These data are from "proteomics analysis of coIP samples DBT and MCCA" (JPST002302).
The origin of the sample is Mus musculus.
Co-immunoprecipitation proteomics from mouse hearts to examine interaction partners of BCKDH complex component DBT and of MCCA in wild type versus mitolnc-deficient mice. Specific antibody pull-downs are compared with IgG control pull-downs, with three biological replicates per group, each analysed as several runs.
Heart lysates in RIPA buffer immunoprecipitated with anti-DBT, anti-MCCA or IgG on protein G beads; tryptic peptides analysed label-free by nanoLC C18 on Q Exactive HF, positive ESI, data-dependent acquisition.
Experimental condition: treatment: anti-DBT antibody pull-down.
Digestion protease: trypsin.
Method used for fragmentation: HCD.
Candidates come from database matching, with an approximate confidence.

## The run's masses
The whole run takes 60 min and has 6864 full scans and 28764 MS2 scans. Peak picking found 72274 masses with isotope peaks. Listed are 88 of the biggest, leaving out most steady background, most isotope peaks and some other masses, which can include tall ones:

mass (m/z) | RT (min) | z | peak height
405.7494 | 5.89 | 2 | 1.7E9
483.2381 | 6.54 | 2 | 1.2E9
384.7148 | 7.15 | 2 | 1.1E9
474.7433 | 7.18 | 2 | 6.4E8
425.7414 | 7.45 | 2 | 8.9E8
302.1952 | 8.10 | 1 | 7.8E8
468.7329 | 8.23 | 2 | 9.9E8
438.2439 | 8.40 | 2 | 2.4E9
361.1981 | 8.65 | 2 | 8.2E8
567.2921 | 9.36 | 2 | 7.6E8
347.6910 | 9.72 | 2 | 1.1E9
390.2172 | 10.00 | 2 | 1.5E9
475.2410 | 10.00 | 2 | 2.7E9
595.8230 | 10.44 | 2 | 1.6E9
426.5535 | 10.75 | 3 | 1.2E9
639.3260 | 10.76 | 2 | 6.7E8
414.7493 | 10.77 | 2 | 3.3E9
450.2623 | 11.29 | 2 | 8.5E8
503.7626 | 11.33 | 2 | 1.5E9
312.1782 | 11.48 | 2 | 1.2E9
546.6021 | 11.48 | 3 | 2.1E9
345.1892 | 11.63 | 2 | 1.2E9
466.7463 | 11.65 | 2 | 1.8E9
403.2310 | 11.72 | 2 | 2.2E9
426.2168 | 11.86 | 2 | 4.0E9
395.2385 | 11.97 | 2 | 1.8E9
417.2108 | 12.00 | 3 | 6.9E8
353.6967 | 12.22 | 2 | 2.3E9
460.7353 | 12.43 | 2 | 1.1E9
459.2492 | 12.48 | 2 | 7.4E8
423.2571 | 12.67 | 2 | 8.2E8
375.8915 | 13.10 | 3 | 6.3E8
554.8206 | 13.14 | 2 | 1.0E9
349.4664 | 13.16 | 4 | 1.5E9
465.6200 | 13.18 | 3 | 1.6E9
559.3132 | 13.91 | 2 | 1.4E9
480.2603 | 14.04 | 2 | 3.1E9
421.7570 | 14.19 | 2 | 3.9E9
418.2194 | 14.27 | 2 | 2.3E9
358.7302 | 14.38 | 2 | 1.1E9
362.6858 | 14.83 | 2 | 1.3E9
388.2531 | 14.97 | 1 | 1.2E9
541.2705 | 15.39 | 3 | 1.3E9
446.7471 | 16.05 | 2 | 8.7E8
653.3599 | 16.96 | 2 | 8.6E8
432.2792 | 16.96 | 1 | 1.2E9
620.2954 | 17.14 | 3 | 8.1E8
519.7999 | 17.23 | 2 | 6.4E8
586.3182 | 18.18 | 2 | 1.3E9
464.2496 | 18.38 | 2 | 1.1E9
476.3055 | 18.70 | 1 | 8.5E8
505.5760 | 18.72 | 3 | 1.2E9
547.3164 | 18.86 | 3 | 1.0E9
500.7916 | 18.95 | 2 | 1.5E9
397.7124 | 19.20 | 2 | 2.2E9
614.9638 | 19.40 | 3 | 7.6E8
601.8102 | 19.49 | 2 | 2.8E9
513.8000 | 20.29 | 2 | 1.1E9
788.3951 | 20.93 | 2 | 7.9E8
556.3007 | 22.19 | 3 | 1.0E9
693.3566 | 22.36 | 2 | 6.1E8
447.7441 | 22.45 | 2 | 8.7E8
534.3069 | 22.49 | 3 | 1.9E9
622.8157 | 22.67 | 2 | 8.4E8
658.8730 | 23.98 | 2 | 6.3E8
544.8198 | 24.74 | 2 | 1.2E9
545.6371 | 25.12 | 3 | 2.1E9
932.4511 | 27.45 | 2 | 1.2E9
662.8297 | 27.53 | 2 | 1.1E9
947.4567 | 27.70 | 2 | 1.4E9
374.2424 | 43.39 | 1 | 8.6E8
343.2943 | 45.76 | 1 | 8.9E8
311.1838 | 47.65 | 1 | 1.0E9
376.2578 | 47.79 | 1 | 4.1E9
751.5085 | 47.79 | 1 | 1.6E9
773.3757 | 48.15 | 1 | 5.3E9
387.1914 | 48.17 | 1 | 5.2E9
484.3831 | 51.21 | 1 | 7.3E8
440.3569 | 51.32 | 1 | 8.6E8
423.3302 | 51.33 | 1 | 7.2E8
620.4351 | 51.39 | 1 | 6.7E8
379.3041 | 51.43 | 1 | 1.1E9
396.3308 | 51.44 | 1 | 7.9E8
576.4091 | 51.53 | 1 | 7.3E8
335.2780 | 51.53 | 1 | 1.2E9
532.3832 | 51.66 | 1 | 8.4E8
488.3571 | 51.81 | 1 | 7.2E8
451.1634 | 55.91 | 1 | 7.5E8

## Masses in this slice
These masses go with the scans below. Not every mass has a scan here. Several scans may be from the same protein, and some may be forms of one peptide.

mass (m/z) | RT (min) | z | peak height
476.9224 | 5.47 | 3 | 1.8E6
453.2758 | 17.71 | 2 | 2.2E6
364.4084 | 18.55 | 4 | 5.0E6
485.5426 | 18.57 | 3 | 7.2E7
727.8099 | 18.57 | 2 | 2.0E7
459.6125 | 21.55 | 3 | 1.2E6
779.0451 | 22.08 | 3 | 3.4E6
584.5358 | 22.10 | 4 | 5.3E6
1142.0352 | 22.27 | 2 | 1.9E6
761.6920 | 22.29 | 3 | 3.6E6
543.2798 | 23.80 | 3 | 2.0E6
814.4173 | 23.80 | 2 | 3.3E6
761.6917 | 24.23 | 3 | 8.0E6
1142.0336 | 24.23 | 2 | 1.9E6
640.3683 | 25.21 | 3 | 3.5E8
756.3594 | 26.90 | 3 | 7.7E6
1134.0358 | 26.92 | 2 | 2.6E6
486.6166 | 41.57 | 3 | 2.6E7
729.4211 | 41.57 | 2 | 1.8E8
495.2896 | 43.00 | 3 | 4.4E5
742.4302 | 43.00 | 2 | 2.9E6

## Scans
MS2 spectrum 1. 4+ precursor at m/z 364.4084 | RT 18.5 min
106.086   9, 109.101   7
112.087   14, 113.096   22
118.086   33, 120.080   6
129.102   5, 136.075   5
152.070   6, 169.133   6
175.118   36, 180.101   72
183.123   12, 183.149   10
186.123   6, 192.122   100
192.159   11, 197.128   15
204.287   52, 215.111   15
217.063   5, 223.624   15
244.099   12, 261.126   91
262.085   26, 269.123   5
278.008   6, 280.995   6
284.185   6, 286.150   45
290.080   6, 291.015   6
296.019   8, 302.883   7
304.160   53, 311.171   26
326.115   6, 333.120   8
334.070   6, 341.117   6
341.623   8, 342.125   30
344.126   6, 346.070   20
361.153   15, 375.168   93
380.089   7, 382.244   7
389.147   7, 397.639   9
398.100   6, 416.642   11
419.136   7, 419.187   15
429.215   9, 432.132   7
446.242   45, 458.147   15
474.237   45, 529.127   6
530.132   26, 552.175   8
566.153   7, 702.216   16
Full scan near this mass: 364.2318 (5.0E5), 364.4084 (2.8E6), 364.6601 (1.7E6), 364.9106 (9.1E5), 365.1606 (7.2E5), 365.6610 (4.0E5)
Suggested sequence: IM[Oxidation]NVIGEPIDER plus an iron(III) ion in place of three protons (+52.911 Da), site not determined
Confidence: probable, 90%
Other contenders: none in contention
Protein: ATP synthase F(1) complex catalytic subunit beta, mitochondrial (Atp5f1b, P56480)
Annotated peaks: imm R-NH3 112.087, y1 175.118, b2-CH4SO 197.128, b2 261.126, y2-H2O 286.150, y2 304.160, b3-CH4SO 311.171, y5²⁺ 341.623, internal-M[Oxidation]NV 361.153, b3 375.168, a4 446.242, b4 474.237

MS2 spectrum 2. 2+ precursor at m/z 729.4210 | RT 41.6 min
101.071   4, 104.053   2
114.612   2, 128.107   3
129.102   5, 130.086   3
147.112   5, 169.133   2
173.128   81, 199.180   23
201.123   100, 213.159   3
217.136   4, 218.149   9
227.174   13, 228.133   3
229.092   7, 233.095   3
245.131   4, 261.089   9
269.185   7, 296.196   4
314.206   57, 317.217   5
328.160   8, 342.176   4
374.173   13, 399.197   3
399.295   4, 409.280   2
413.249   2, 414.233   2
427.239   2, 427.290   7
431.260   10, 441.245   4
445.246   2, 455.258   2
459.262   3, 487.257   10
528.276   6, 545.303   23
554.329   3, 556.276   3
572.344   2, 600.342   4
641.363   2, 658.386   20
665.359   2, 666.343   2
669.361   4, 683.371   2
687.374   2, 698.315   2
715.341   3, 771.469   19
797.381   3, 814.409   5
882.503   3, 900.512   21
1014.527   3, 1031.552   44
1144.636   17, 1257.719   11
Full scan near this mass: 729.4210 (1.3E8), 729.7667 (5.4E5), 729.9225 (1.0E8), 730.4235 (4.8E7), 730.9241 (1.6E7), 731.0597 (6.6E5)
Suggested sequence: TVLIMELINNVAK
Confidence: secure, 99%
Other contenders: none in contention
Protein: ATP synthase F(1) complex catalytic subunit beta, mitochondrial (Atp5f1b, P56480)
Annotated peaks: imm M 104.053, y1-H2O 129.102, y1-NH3 130.086, y1 147.112, a2 173.128, internal-LI-CO 199.180, b2 201.123, internal-VL 213.159, internal-IM-CO 217.136, y2 218.149, internal-LI 227.174, internal-IN 228.133, internal-NN 229.092, internal-ME-CO 233.095, internal-IM 245.131, internal-ME 261.089, b3-H2O 296.196, b3 314.206, y3 317.217, internal-NNV 328.160, internal-INN 342.176, internal-IME 374.173, internal-NNVA 399.197, a4 399.295, b4-H2O 409.280, y4-H2O 413.249, y4-NH3 414.233, b4 427.290, y4 431.260, internal-INNV 441.245, internal-LINN 455.258, internal-LIME 487.257, y5-NH3 528.276, y5 545.303, y6-NH3 641.363, y6 658.386, b6-H2O 669.361, b6 687.374, y7 771.469, y8-H2O 882.503, y8 900.512, y9-NH3 1014.527, y9 1031.552, y10 1144.636, y11 1257.719

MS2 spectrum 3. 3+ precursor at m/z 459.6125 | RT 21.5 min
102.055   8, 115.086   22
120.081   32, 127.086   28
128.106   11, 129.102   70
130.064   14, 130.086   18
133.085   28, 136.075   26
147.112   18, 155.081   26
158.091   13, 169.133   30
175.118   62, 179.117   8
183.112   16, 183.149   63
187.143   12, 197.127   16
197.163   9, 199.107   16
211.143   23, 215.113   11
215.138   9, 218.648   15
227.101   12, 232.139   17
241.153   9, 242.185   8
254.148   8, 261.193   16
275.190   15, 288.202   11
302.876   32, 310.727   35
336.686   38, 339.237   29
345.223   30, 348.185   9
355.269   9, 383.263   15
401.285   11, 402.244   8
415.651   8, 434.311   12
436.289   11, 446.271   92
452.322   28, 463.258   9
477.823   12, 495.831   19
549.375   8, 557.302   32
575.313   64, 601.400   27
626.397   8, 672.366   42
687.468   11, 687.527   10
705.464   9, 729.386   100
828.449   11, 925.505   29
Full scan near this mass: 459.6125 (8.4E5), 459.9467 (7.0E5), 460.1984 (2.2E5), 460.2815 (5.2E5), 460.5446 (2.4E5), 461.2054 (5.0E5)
Suggested sequence: PIKIPVGPETLGR
Confidence: secure, 99%
Other contenders: none in contention
Protein: ATP synthase F(1) complex catalytic subunit beta, mitochondrial (Atp5f1b, P56480)
Annotated peaks: imm E 102.055, internal-GP-CO 127.086, internal-GP 155.081, y1-NH3 158.091, internal-PV-CO 169.133, y1 175.118, a2 183.149, internal-TL-CO 187.143, internal-PV 197.127, internal-PE-CO 199.107, b2 211.143, y2-NH3 215.113, internal-TL 215.138, internal-PE 227.101, y2 232.139, internal-IK 242.185, internal-PVG 254.148, b5²⁺ 275.190, y6²⁺ 336.686, b3 339.237, y3 345.223, internal-IKI 355.269, b4-H2O 434.311, y4 446.271, b4 452.322, y9²⁺ 463.258, b5 549.375, y5-H2O 557.302, y5 575.313, y6 672.366, b7 705.464, y7 729.386, y8 828.449, y9 925.505

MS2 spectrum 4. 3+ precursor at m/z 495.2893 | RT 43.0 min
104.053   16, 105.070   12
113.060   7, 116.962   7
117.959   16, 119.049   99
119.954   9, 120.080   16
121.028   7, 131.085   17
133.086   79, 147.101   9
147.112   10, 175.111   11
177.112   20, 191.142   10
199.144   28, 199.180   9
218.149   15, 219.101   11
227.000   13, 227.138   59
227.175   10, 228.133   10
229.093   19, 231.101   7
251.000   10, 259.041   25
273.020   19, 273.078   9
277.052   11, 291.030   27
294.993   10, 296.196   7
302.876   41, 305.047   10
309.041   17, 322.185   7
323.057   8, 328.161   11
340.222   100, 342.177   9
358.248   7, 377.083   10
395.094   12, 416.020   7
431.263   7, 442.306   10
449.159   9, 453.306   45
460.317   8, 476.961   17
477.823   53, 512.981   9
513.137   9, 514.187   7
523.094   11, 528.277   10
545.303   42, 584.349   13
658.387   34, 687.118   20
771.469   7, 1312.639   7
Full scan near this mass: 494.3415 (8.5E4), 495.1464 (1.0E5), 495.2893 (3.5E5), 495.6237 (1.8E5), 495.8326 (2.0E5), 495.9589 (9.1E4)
Against scan 2, this peptide measures about 26.02 Da heavier. The peaks in common include scan 2's y1, y2, y4, y5, y6 and y7. Moved by the same mass: that scan's b2 to 227.138, b3 to 340.222, b4 to 453.306.
Suggested sequence: [Delta:H(2)C(2)]-TVLIMELINNVAK
Confidence: probable, 90%
Other contenders: none in contention
Protein: ATP synthase F(1) complex catalytic subunit beta, mitochondrial (Atp5f1b, P56480)
Annotated peaks: imm M 104.053, y1 147.112, a2 199.144, y2 218.149, b2 227.138, internal-NNV 328.161, b3 340.222, internal-INN 342.177, y4 431.263, b4 453.306, y5-NH3 528.277, y5 545.303, b5 584.349, y6 658.387, y7 771.469

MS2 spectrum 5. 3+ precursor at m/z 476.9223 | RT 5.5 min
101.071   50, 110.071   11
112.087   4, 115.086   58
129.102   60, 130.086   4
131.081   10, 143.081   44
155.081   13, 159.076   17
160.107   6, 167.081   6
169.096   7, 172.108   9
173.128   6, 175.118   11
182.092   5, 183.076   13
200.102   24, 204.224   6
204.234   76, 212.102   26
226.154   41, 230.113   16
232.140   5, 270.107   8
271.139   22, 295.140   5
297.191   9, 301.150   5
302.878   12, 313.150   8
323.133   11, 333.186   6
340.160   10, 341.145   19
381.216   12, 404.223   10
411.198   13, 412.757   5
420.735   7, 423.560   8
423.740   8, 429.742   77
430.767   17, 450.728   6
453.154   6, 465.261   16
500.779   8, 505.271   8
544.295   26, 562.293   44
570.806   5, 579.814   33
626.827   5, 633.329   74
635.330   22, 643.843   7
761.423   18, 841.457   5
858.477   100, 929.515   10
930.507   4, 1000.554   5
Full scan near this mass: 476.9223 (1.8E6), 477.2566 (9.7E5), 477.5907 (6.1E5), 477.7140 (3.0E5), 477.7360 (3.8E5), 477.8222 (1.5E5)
Suggested sequence: AAQASAAPKAGTATGR
Confidence: secure, 99%
Other contenders: none in contention
Protein: ATP synthase F(1) complex catalytic subunit beta, mitochondrial (Atp5f1b, P56480)
Annotated peaks: imm Q 101.071, imm R-NH3 112.087, a2 115.086, internal-AS-CO 131.081, b2 143.081, internal-AS 159.076, internal-AP 169.096, internal-AQ-CO 172.108, y1 175.118, internal-AQ 200.102, internal-ASA-H2O 212.102, internal-PK 226.154, internal-ASA 230.113, y2 232.140, b3 271.139, internal-APK 297.191, internal-ASAA 301.150, y3 333.186, y8²⁺ 381.216, y4 404.223, b5-H2O 411.198, y9-H2O²⁺ 420.735, y9²⁺ 429.742, y10²⁺ 465.261, y11²⁺ 500.779, y5 505.271, y12²⁺ 544.295, y6 562.293, y13-H2O²⁺ 570.806, y13²⁺ 579.814, y7 633.329, y14-NH3²⁺ 635.330, y14²⁺ 643.843, y8 761.423, y9-NH3 841.457, y9 858.477, y10 929.515, y11 1000.554

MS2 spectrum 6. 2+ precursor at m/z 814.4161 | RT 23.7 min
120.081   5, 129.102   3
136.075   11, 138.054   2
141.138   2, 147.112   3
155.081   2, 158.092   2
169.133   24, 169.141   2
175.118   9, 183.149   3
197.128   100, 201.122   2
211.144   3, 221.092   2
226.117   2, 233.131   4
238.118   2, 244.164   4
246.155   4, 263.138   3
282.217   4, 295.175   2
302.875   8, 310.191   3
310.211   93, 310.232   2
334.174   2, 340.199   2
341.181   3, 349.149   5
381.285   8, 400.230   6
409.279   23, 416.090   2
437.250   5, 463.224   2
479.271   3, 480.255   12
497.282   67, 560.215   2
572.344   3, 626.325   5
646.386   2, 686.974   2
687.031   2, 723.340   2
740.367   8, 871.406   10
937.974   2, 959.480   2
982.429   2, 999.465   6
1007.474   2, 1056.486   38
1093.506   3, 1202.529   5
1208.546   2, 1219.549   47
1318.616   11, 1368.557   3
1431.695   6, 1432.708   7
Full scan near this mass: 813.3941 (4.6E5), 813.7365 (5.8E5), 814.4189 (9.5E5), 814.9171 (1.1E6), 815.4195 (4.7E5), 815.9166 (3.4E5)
Suggested sequence: [Delta:H(2)C(2)]-VALVYGQMNEPPGAR
Confidence: probable, 90%
Other contenders: none in contention
Protein: ATP synthase F(1) complex catalytic subunit beta, mitochondrial (Atp5f1b, P56480)
Annotated peaks: imm Y 136.075, internal-PG 155.081, y1-NH3 158.092, a2 169.133, y1 175.118, b2 197.128, internal-YG 221.092, internal-PGA 226.117, y2 246.155, internal-VY 263.138, a3 282.217, b3 310.211, internal-YGQ 349.149, a4 381.285, y4 400.230, b4 409.279, y5-NH3 480.255, y5 497.282, b5 572.344, y6 626.325, y7-NH3 723.340, y7 740.367, y8 871.406, y9 999.465, y10 1056.486, y11-NH3 1202.529, y11 1219.549, y12 1318.616, y13 1431.695, y13 iso1 1432.708

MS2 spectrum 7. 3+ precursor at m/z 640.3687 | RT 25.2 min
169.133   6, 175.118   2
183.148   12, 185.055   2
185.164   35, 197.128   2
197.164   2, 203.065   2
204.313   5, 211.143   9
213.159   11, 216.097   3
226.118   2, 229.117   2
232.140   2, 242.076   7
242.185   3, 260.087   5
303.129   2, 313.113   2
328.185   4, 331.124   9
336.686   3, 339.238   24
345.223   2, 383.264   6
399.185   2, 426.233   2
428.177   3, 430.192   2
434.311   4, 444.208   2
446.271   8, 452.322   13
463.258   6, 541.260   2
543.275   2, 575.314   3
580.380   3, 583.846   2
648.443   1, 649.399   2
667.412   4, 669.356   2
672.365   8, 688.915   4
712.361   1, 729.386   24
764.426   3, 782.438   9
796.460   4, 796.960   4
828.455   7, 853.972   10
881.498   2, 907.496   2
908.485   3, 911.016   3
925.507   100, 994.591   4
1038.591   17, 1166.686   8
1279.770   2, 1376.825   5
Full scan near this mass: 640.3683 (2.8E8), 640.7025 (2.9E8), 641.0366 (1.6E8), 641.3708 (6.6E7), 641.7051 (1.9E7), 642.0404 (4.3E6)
Against scan 3, the neutral mass is about 542.27 Da heavier. Recurring here: scan 3's y4, y5, y6, y6²⁺, y7, y8, y9 and y9²⁺. Moved by the same mass: that scan's b3 to 881.498 (b9 here), b4 to 994.591 (b10 here).
Suggested sequence: VLDSGAPIKIPVGPETLGR
Confidence: secure, 99%
Other contenders: none in contention
Protein: ATP synthase F(1) complex catalytic subunit beta, mitochondrial (Atp5f1b, P56480)
Annotated peaks: internal-PV-CO 169.133, y1 175.118, internal-PI-CO 183.148, internal-DS-H2O 185.055, a2 185.164, internal-PV 197.128, internal-DS 203.065, internal-PI 211.143, b2 213.159, internal-SGA 216.097, internal-GAP 226.118, internal-LD 229.117, y2 232.140, internal-DSG-H2O 242.076, internal-IK 242.185, internal-DSG 260.087, b3 328.185, internal-DSGA 331.124, y6²⁺ 336.686, internal-PIK 339.238, y3 345.223, y4 446.271, internal-PIKI 452.322, y9²⁺ 463.258, b6 543.275, y5 575.314, y11²⁺ 583.846, internal-PIKIPV 648.443, y6 672.365, y13²⁺ 688.915, y7-NH3 712.361, y7 729.386, y16²⁺ 796.460, y16²⁺ iso1 796.960, y8 828.455, y17²⁺ 853.972, b9 881.498, y9-H2O 907.496, y9-NH3 908.485, y9 925.507, b10 994.591, y10 1038.591, y11 1166.686, y12 1279.770, y13 1376.825

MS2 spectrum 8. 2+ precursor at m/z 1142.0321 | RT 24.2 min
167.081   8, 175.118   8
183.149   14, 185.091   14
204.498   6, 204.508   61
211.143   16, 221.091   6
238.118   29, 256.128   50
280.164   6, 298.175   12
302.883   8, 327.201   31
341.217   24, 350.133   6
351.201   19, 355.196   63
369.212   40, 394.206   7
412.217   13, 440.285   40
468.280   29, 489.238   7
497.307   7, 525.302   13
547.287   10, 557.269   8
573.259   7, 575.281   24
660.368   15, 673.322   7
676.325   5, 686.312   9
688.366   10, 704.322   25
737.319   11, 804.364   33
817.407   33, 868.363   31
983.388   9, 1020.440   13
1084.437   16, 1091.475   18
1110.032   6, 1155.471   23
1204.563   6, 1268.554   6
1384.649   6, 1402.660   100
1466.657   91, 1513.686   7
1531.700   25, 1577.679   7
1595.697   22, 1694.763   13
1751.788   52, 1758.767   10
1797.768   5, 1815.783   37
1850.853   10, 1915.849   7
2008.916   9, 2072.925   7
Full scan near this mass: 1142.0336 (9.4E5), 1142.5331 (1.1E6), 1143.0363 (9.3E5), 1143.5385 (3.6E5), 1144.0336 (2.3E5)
Suggested sequence: IPSAVGYQ[Deamidated]PTLATDMGTM[Oxidation]QER
Confidence: probable, 95%
Other contenders: IPSAVGYQ[Deamidated]PTLATDM[Oxidation]GTMQER (outside chance, 5%)
Protein: ATP synthase F(1) complex catalytic subunit beta, mitochondrial (Atp5f1b, P56480)
Annotated peaks (best match): y1 175.118, a2 183.149, b2 211.143, internal-PSA-H2O 238.118, internal-PSA 256.128, b3-H2O 280.164, b3 298.175, a4 341.217, internal-GYQ[Deamidated] 350.133, b4-H2O 351.201, internal-PSAV 355.196, b4 369.212, internal-PSAVG 412.217, a5 440.285, b5 468.280, a6 497.307, b6 525.302, internal-PSAVGY 575.281, a7 660.368, y6-CH4SO 673.322, b7 688.366, y6 737.319, y7-CH4SO 804.364, b8 817.407, y7 868.363, y8 983.388, y9-CH4SO 1020.440, y9 1084.437, y10-CH4SO 1091.475, parent-CH4SO²⁺ 1110.032, y10 1155.471, y11-CH4SO 1204.563, y11 1268.554, y13-CH4SO 1402.660, y13 1466.657, y14-CH4SO 1531.700, y14-H2O 1577.679, y14 1595.697, y15-CH4SO 1694.763, y16-CH4SO 1751.788, y15 1758.767, y16-H2O 1797.768, y16 1815.783, y17-CH4SO 1850.853, y19-CH4SO 2008.916, y19 2072.925

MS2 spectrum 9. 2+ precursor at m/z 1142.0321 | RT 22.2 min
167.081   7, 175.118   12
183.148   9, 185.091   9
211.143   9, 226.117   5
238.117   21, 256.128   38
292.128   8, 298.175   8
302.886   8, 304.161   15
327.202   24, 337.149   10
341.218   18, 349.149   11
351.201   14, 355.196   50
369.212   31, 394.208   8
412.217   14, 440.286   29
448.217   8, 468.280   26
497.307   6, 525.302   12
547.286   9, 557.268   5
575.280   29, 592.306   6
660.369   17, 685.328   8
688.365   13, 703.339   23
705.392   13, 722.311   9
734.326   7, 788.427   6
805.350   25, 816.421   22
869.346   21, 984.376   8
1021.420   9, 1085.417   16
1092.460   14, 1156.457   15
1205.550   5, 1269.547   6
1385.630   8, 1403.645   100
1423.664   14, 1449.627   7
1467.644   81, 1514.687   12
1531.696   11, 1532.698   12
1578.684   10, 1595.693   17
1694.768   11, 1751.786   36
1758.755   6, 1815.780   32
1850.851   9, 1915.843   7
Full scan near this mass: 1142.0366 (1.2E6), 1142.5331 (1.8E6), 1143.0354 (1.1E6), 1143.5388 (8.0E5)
Same precursor as scan 8, but 2 min earlier. A modification may sit on another residue here, which would move the fragments between the two sites. The peaks in common include that scan's b4, b5, b6, b7, y1, y14, y15 and y16.
Suggested sequence: IPSAVGYQPTLATDM[Oxidation]GTMQ[Deamidated]ER
Confidence: probable, 90%
Other contenders: none in contention
Protein: ATP synthase F(1) complex catalytic subunit beta, mitochondrial (Atp5f1b, P56480)
Annotated peaks: y1 175.118, a2 183.148, b2 211.143, internal-PSA-H2O 238.117, internal-PSA 256.128, b3 298.175, y2 304.161, a4 341.218, internal-GYQ 349.149, b4-H2O 351.201, internal-PSAV 355.196, b4 369.212, internal-PSAVG 412.217, a5 440.286, internal-VGYQ 448.217, b5 468.280, a6 497.307, b6 525.302, internal-PSAVGY 575.280, a7 660.369, b7 688.365, y6 722.311, y13²⁺ 734.326, a8 788.427, y7-CH4SO 805.350, b8 816.421, y7 869.346, y8 984.376, y9-CH4SO 1021.420, y9 1085.417, y10-CH4SO 1092.460, y10 1156.457, y11-CH4SO 1205.550, y11 1269.547, y13-CH4SO 1403.645, y13-H2O 1449.627, y13 1467.644, y14-CH4SO 1531.696, y14-CH4SO iso1 1532.698, y14-NH3 1578.684, y14 1595.693, y15-CH4SO 1694.768, y16-CH4SO 1751.786, y15 1758.755, y16 1815.780, b18 1850.851

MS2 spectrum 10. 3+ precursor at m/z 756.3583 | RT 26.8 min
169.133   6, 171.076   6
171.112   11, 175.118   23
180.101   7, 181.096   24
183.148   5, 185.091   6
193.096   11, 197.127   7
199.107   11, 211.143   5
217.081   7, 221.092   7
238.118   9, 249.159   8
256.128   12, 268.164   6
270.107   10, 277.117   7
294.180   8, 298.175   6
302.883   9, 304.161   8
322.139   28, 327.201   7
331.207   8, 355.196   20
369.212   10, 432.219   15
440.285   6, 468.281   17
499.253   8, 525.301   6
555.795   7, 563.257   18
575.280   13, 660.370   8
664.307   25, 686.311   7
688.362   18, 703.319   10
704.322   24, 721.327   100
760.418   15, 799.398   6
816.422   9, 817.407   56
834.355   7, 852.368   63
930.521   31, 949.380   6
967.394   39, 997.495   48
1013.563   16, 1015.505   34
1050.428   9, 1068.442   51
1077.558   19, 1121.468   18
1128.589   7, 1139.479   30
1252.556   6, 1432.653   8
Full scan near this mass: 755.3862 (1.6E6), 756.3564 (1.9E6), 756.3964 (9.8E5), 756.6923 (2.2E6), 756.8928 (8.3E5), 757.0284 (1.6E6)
Against scan 8, the neutral mass is about 16.00 Da lighter. Recurring here: that scan's b2, b3, b4, b5, b6, b7, b8 and y1. Shifted by that mass: that scan's y6 to 721.327, y7 to 852.368, y8 to 967.394, y9 to 1068.442, y10 to 1139.479.
Suggested sequence: IPSAVGYQ[Deamidated]PTLATDMGTMQER
Confidence: secure, 98%
Other contenders: none in contention
Protein: ATP synthase F(1) complex catalytic subunit beta, mitochondrial (Atp5f1b, P56480)
Annotated peaks: internal-AV 171.112, y1 175.118, internal-PT-H2O 181.096, a2 183.148, internal-PS 185.091, internal-GY-CO 193.096, internal-PT 199.107, b2 211.143, internal-TD 217.081, internal-GY 221.092, internal-PSA-H2O 238.118, internal-PSA 256.128, b3 298.175, y2 304.161, internal-PSAV 355.196, b4 369.212, y3 432.219, a5 440.285, b5 468.281, b6 525.301, y4 563.257, internal-PSAVGY 575.280, a7 660.370, y5 664.307, y19³⁺ 686.311, b7 688.362, y6-H2O 703.319, y6 721.327, b8-H2O 799.398, b8 817.407, y7-H2O 834.355, y7 852.368, y8-H2O 949.380, y8 967.394, b10-H2O 997.495, b10 1015.505, y9-H2O 1050.428, y9 1068.442, y10-H2O 1121.468, b11 1128.589, y10 1139.479, y11 1252.556, y13-H2O 1432.653

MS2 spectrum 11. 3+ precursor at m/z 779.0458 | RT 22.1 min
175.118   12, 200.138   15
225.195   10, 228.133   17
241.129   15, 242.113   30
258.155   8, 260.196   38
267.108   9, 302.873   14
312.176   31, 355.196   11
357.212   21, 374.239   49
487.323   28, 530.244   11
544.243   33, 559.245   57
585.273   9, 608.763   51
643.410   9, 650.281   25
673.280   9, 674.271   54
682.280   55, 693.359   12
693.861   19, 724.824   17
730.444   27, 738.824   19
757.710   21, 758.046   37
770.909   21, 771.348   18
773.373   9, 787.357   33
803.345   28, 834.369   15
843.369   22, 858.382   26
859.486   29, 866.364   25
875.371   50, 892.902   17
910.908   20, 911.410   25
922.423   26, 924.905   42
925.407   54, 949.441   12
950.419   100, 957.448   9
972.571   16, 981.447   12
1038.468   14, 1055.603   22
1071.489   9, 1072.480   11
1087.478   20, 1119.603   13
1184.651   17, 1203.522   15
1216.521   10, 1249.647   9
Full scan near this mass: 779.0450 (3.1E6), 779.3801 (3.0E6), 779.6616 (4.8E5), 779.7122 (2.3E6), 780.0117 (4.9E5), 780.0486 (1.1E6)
Suggested sequence: TREGN[Deamidated]DLYHEM[Oxidation]IESGVINLK
Confidence: secure, 98%
Other contenders: none in contention
Protein: ATP synthase F(1) complex catalytic subunit beta, mitochondrial (Atp5f1b, P56480)
Annotated peaks: internal-IN-CO 200.138, internal-IN 228.133, b2-NH3 241.129, b2 258.155, y2 260.196, internal-HE 267.108, y3-NH3 357.212, y3 374.239, y4 487.323, b9²⁺ 544.243, b5 559.245, b10²⁺ 608.763, y6 643.410, b11-H2O²⁺ 673.280, b6 674.271, b11²⁺ 682.280, y12²⁺ 693.359, y12²⁺ iso1 693.861, y7 730.444, b12²⁺ 738.824, parent-CH4SO³⁺ 757.710, parent-CH4SO³⁺ iso1 758.046, parent-NH3³⁺ 773.373, b7 787.357, b13²⁺ 803.345, y8 859.486, b15-H2O²⁺ 866.364, b15²⁺ 875.371, a8 922.423, b16²⁺ 924.905, b16²⁺ iso1 925.407, b8 950.419, y9 972.571, b17²⁺ 981.447, b18²⁺ 1038.468, y10-CH4SO 1055.603, b9 1087.478, y10 1119.603, y11-CH4SO 1184.651, b10 1216.521

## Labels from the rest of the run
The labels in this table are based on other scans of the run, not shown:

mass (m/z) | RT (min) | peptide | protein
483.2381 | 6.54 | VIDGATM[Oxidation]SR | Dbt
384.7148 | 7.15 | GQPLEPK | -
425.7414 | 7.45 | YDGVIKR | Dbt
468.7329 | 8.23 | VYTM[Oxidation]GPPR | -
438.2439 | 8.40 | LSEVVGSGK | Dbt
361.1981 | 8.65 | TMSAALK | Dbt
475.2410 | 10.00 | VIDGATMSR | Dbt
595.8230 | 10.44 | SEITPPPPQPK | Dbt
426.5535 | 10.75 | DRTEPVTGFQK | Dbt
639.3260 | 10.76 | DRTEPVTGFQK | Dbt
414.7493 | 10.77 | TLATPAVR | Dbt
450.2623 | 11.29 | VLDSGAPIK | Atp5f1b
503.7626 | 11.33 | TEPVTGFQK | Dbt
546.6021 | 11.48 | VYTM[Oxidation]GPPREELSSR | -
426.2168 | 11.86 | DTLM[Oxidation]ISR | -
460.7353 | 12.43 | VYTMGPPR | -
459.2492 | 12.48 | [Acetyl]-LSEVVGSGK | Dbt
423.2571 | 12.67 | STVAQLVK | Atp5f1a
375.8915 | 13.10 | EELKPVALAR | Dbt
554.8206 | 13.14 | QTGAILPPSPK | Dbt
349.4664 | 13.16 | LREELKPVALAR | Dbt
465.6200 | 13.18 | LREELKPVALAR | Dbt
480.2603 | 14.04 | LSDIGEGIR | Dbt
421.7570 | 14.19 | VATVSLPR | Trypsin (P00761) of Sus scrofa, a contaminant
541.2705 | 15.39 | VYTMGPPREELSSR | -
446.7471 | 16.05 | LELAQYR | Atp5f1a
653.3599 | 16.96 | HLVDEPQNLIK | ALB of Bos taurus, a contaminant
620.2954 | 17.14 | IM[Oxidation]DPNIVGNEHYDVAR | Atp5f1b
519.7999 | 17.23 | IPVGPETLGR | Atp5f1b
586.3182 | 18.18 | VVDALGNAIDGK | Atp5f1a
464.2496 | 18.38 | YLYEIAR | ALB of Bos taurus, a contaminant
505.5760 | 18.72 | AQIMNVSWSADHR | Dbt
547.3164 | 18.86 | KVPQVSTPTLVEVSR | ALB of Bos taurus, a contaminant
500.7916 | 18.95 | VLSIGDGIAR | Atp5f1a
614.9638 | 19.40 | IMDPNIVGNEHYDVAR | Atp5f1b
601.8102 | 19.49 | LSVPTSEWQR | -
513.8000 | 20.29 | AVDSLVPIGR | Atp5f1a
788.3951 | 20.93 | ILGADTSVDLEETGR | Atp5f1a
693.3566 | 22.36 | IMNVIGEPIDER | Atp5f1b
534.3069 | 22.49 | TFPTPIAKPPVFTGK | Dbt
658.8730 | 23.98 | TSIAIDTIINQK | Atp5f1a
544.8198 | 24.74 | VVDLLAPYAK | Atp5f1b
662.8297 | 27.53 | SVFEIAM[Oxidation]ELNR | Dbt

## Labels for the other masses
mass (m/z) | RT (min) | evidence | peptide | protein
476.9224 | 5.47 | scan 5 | AAQASAAPKAGTATGR | Atp5f1b
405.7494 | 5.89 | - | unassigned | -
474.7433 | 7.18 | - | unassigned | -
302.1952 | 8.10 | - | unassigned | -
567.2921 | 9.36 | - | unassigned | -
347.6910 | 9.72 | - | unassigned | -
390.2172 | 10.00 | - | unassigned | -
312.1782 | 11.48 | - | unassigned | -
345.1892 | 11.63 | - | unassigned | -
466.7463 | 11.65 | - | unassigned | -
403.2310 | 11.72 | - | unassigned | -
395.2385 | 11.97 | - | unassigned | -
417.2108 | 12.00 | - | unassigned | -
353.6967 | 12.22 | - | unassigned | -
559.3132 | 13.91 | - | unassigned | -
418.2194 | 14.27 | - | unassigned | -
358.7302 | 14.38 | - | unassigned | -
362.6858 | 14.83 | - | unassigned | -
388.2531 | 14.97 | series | likely a PEG-type polymer or detergent, in a series 44.026 Da apart in neutral mass | -
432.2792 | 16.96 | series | likely a PEG-type polymer or detergent, in a series 44.026 Da apart in neutral mass | -
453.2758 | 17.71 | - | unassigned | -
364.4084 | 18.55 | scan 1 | IM[Oxidation]NVIGEPIDER with an iron(III) ion in place of three protons (+52.911 Da) (unlocalised) | Atp5f1b
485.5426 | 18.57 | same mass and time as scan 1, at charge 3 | IM[Oxidation]NVIGEPIDER, carrying an iron(III) ion in place of three protons (+52.911 Da) at an undetermined site | Atp5f1b
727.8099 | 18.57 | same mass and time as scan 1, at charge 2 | IM[Oxidation]NVIGEPIDER, carrying an iron(III) ion in place of three protons (+52.911 Da) at an undetermined site | Atp5f1b
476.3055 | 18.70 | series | likely a PEG-type polymer or detergent, in a series 44.026 Da apart in neutral mass | -
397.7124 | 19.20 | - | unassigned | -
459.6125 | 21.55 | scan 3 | PIKIPVGPETLGR | Atp5f1b
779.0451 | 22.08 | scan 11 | TREGN[Deamidated]DLYHEM[Oxidation]IESGVINLK | Atp5f1b
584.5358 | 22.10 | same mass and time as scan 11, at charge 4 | TREGN[Deamidated]DLYHEM[Oxidation]IESGVINLK | Atp5f1b
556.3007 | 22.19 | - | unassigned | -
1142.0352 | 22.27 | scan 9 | IPSAVGYQPTLATDM[Oxidation]GTMQ[Deamidated]ER | Atp5f1b
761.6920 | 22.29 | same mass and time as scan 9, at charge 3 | IPSAVGYQPTLATDM[Oxidation]GTMQ[Deamidated]ER | Atp5f1b
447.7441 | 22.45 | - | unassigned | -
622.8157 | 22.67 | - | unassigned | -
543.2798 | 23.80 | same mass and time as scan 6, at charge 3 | [Delta:H(2)C(2)]-VALVYGQMNEPPGAR | Atp5f1b
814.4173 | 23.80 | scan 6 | [Delta:H(2)C(2)]-VALVYGQMNEPPGAR | Atp5f1b
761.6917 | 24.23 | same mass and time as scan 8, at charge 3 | IPSAVGYQ[Deamidated]PTLATDMGTM[Oxidation]QER (site uncertain) | Atp5f1b
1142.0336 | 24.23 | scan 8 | IPSAVGYQ[Deamidated]PTLATDMGTM[Oxidation]QER (site uncertain) | Atp5f1b
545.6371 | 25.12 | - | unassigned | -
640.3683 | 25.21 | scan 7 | VLDSGAPIKIPVGPETLGR | Atp5f1b
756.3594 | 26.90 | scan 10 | IPSAVGYQ[Deamidated]PTLATDMGTMQER | Atp5f1b
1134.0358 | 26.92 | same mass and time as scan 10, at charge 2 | IPSAVGYQ[Deamidated]PTLATDMGTMQER | Atp5f1b
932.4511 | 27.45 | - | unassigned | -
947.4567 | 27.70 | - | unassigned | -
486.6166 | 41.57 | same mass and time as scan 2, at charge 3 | TVLIMELINNVAK | Atp5f1b
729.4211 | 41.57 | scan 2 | TVLIMELINNVAK | Atp5f1b
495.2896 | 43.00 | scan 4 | [Delta:H(2)C(2)]-TVLIMELINNVAK | Atp5f1b
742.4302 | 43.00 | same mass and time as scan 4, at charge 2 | [Delta:H(2)C(2)]-TVLIMELINNVAK | Atp5f1b
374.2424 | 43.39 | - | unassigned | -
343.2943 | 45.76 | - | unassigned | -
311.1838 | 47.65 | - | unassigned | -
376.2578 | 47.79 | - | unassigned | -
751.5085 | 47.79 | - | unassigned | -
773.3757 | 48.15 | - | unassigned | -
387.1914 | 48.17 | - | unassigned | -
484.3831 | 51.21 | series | likely a PEG-type polymer or detergent, in a series 44.026 Da apart in neutral mass | -
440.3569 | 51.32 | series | likely a PEG-type polymer or detergent, in a series 44.026 Da apart in neutral mass | -
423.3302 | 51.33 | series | likely a PEG-type polymer or detergent, in a series 44.026 Da apart in neutral mass | -
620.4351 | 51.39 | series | likely a PEG-type polymer or detergent, in a series 44.026 Da apart in neutral mass | -
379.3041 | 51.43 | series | likely a PEG-type polymer or detergent, in a series 44.026 Da apart in neutral mass | -
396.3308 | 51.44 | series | likely a PEG-type polymer or detergent, in a series 44.026 Da apart in neutral mass | -
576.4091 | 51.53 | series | likely a PEG-type polymer or detergent, in a series 44.026 Da apart in neutral mass | -
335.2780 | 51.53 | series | likely a PEG-type polymer or detergent, in a series 44.026 Da apart in neutral mass | -
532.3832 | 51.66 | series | likely a PEG-type polymer or detergent, in a series 44.026 Da apart in neutral mass | -
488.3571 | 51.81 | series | likely a PEG-type polymer or detergent, in a series 44.026 Da apart in neutral mass | -
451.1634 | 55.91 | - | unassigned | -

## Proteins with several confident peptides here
- Scans 1, 2, 3, 4, 5, 6, 7, 8, 9, 10 and 11: 8 peptides of ATP synthase F(1) complex catalytic subunit beta, mitochondrial (Atp5f1b, P56480). These scans cover residues 47-62, 125-155, 213-225, 240-259, 265-279 and 325-345 of its 529 residues.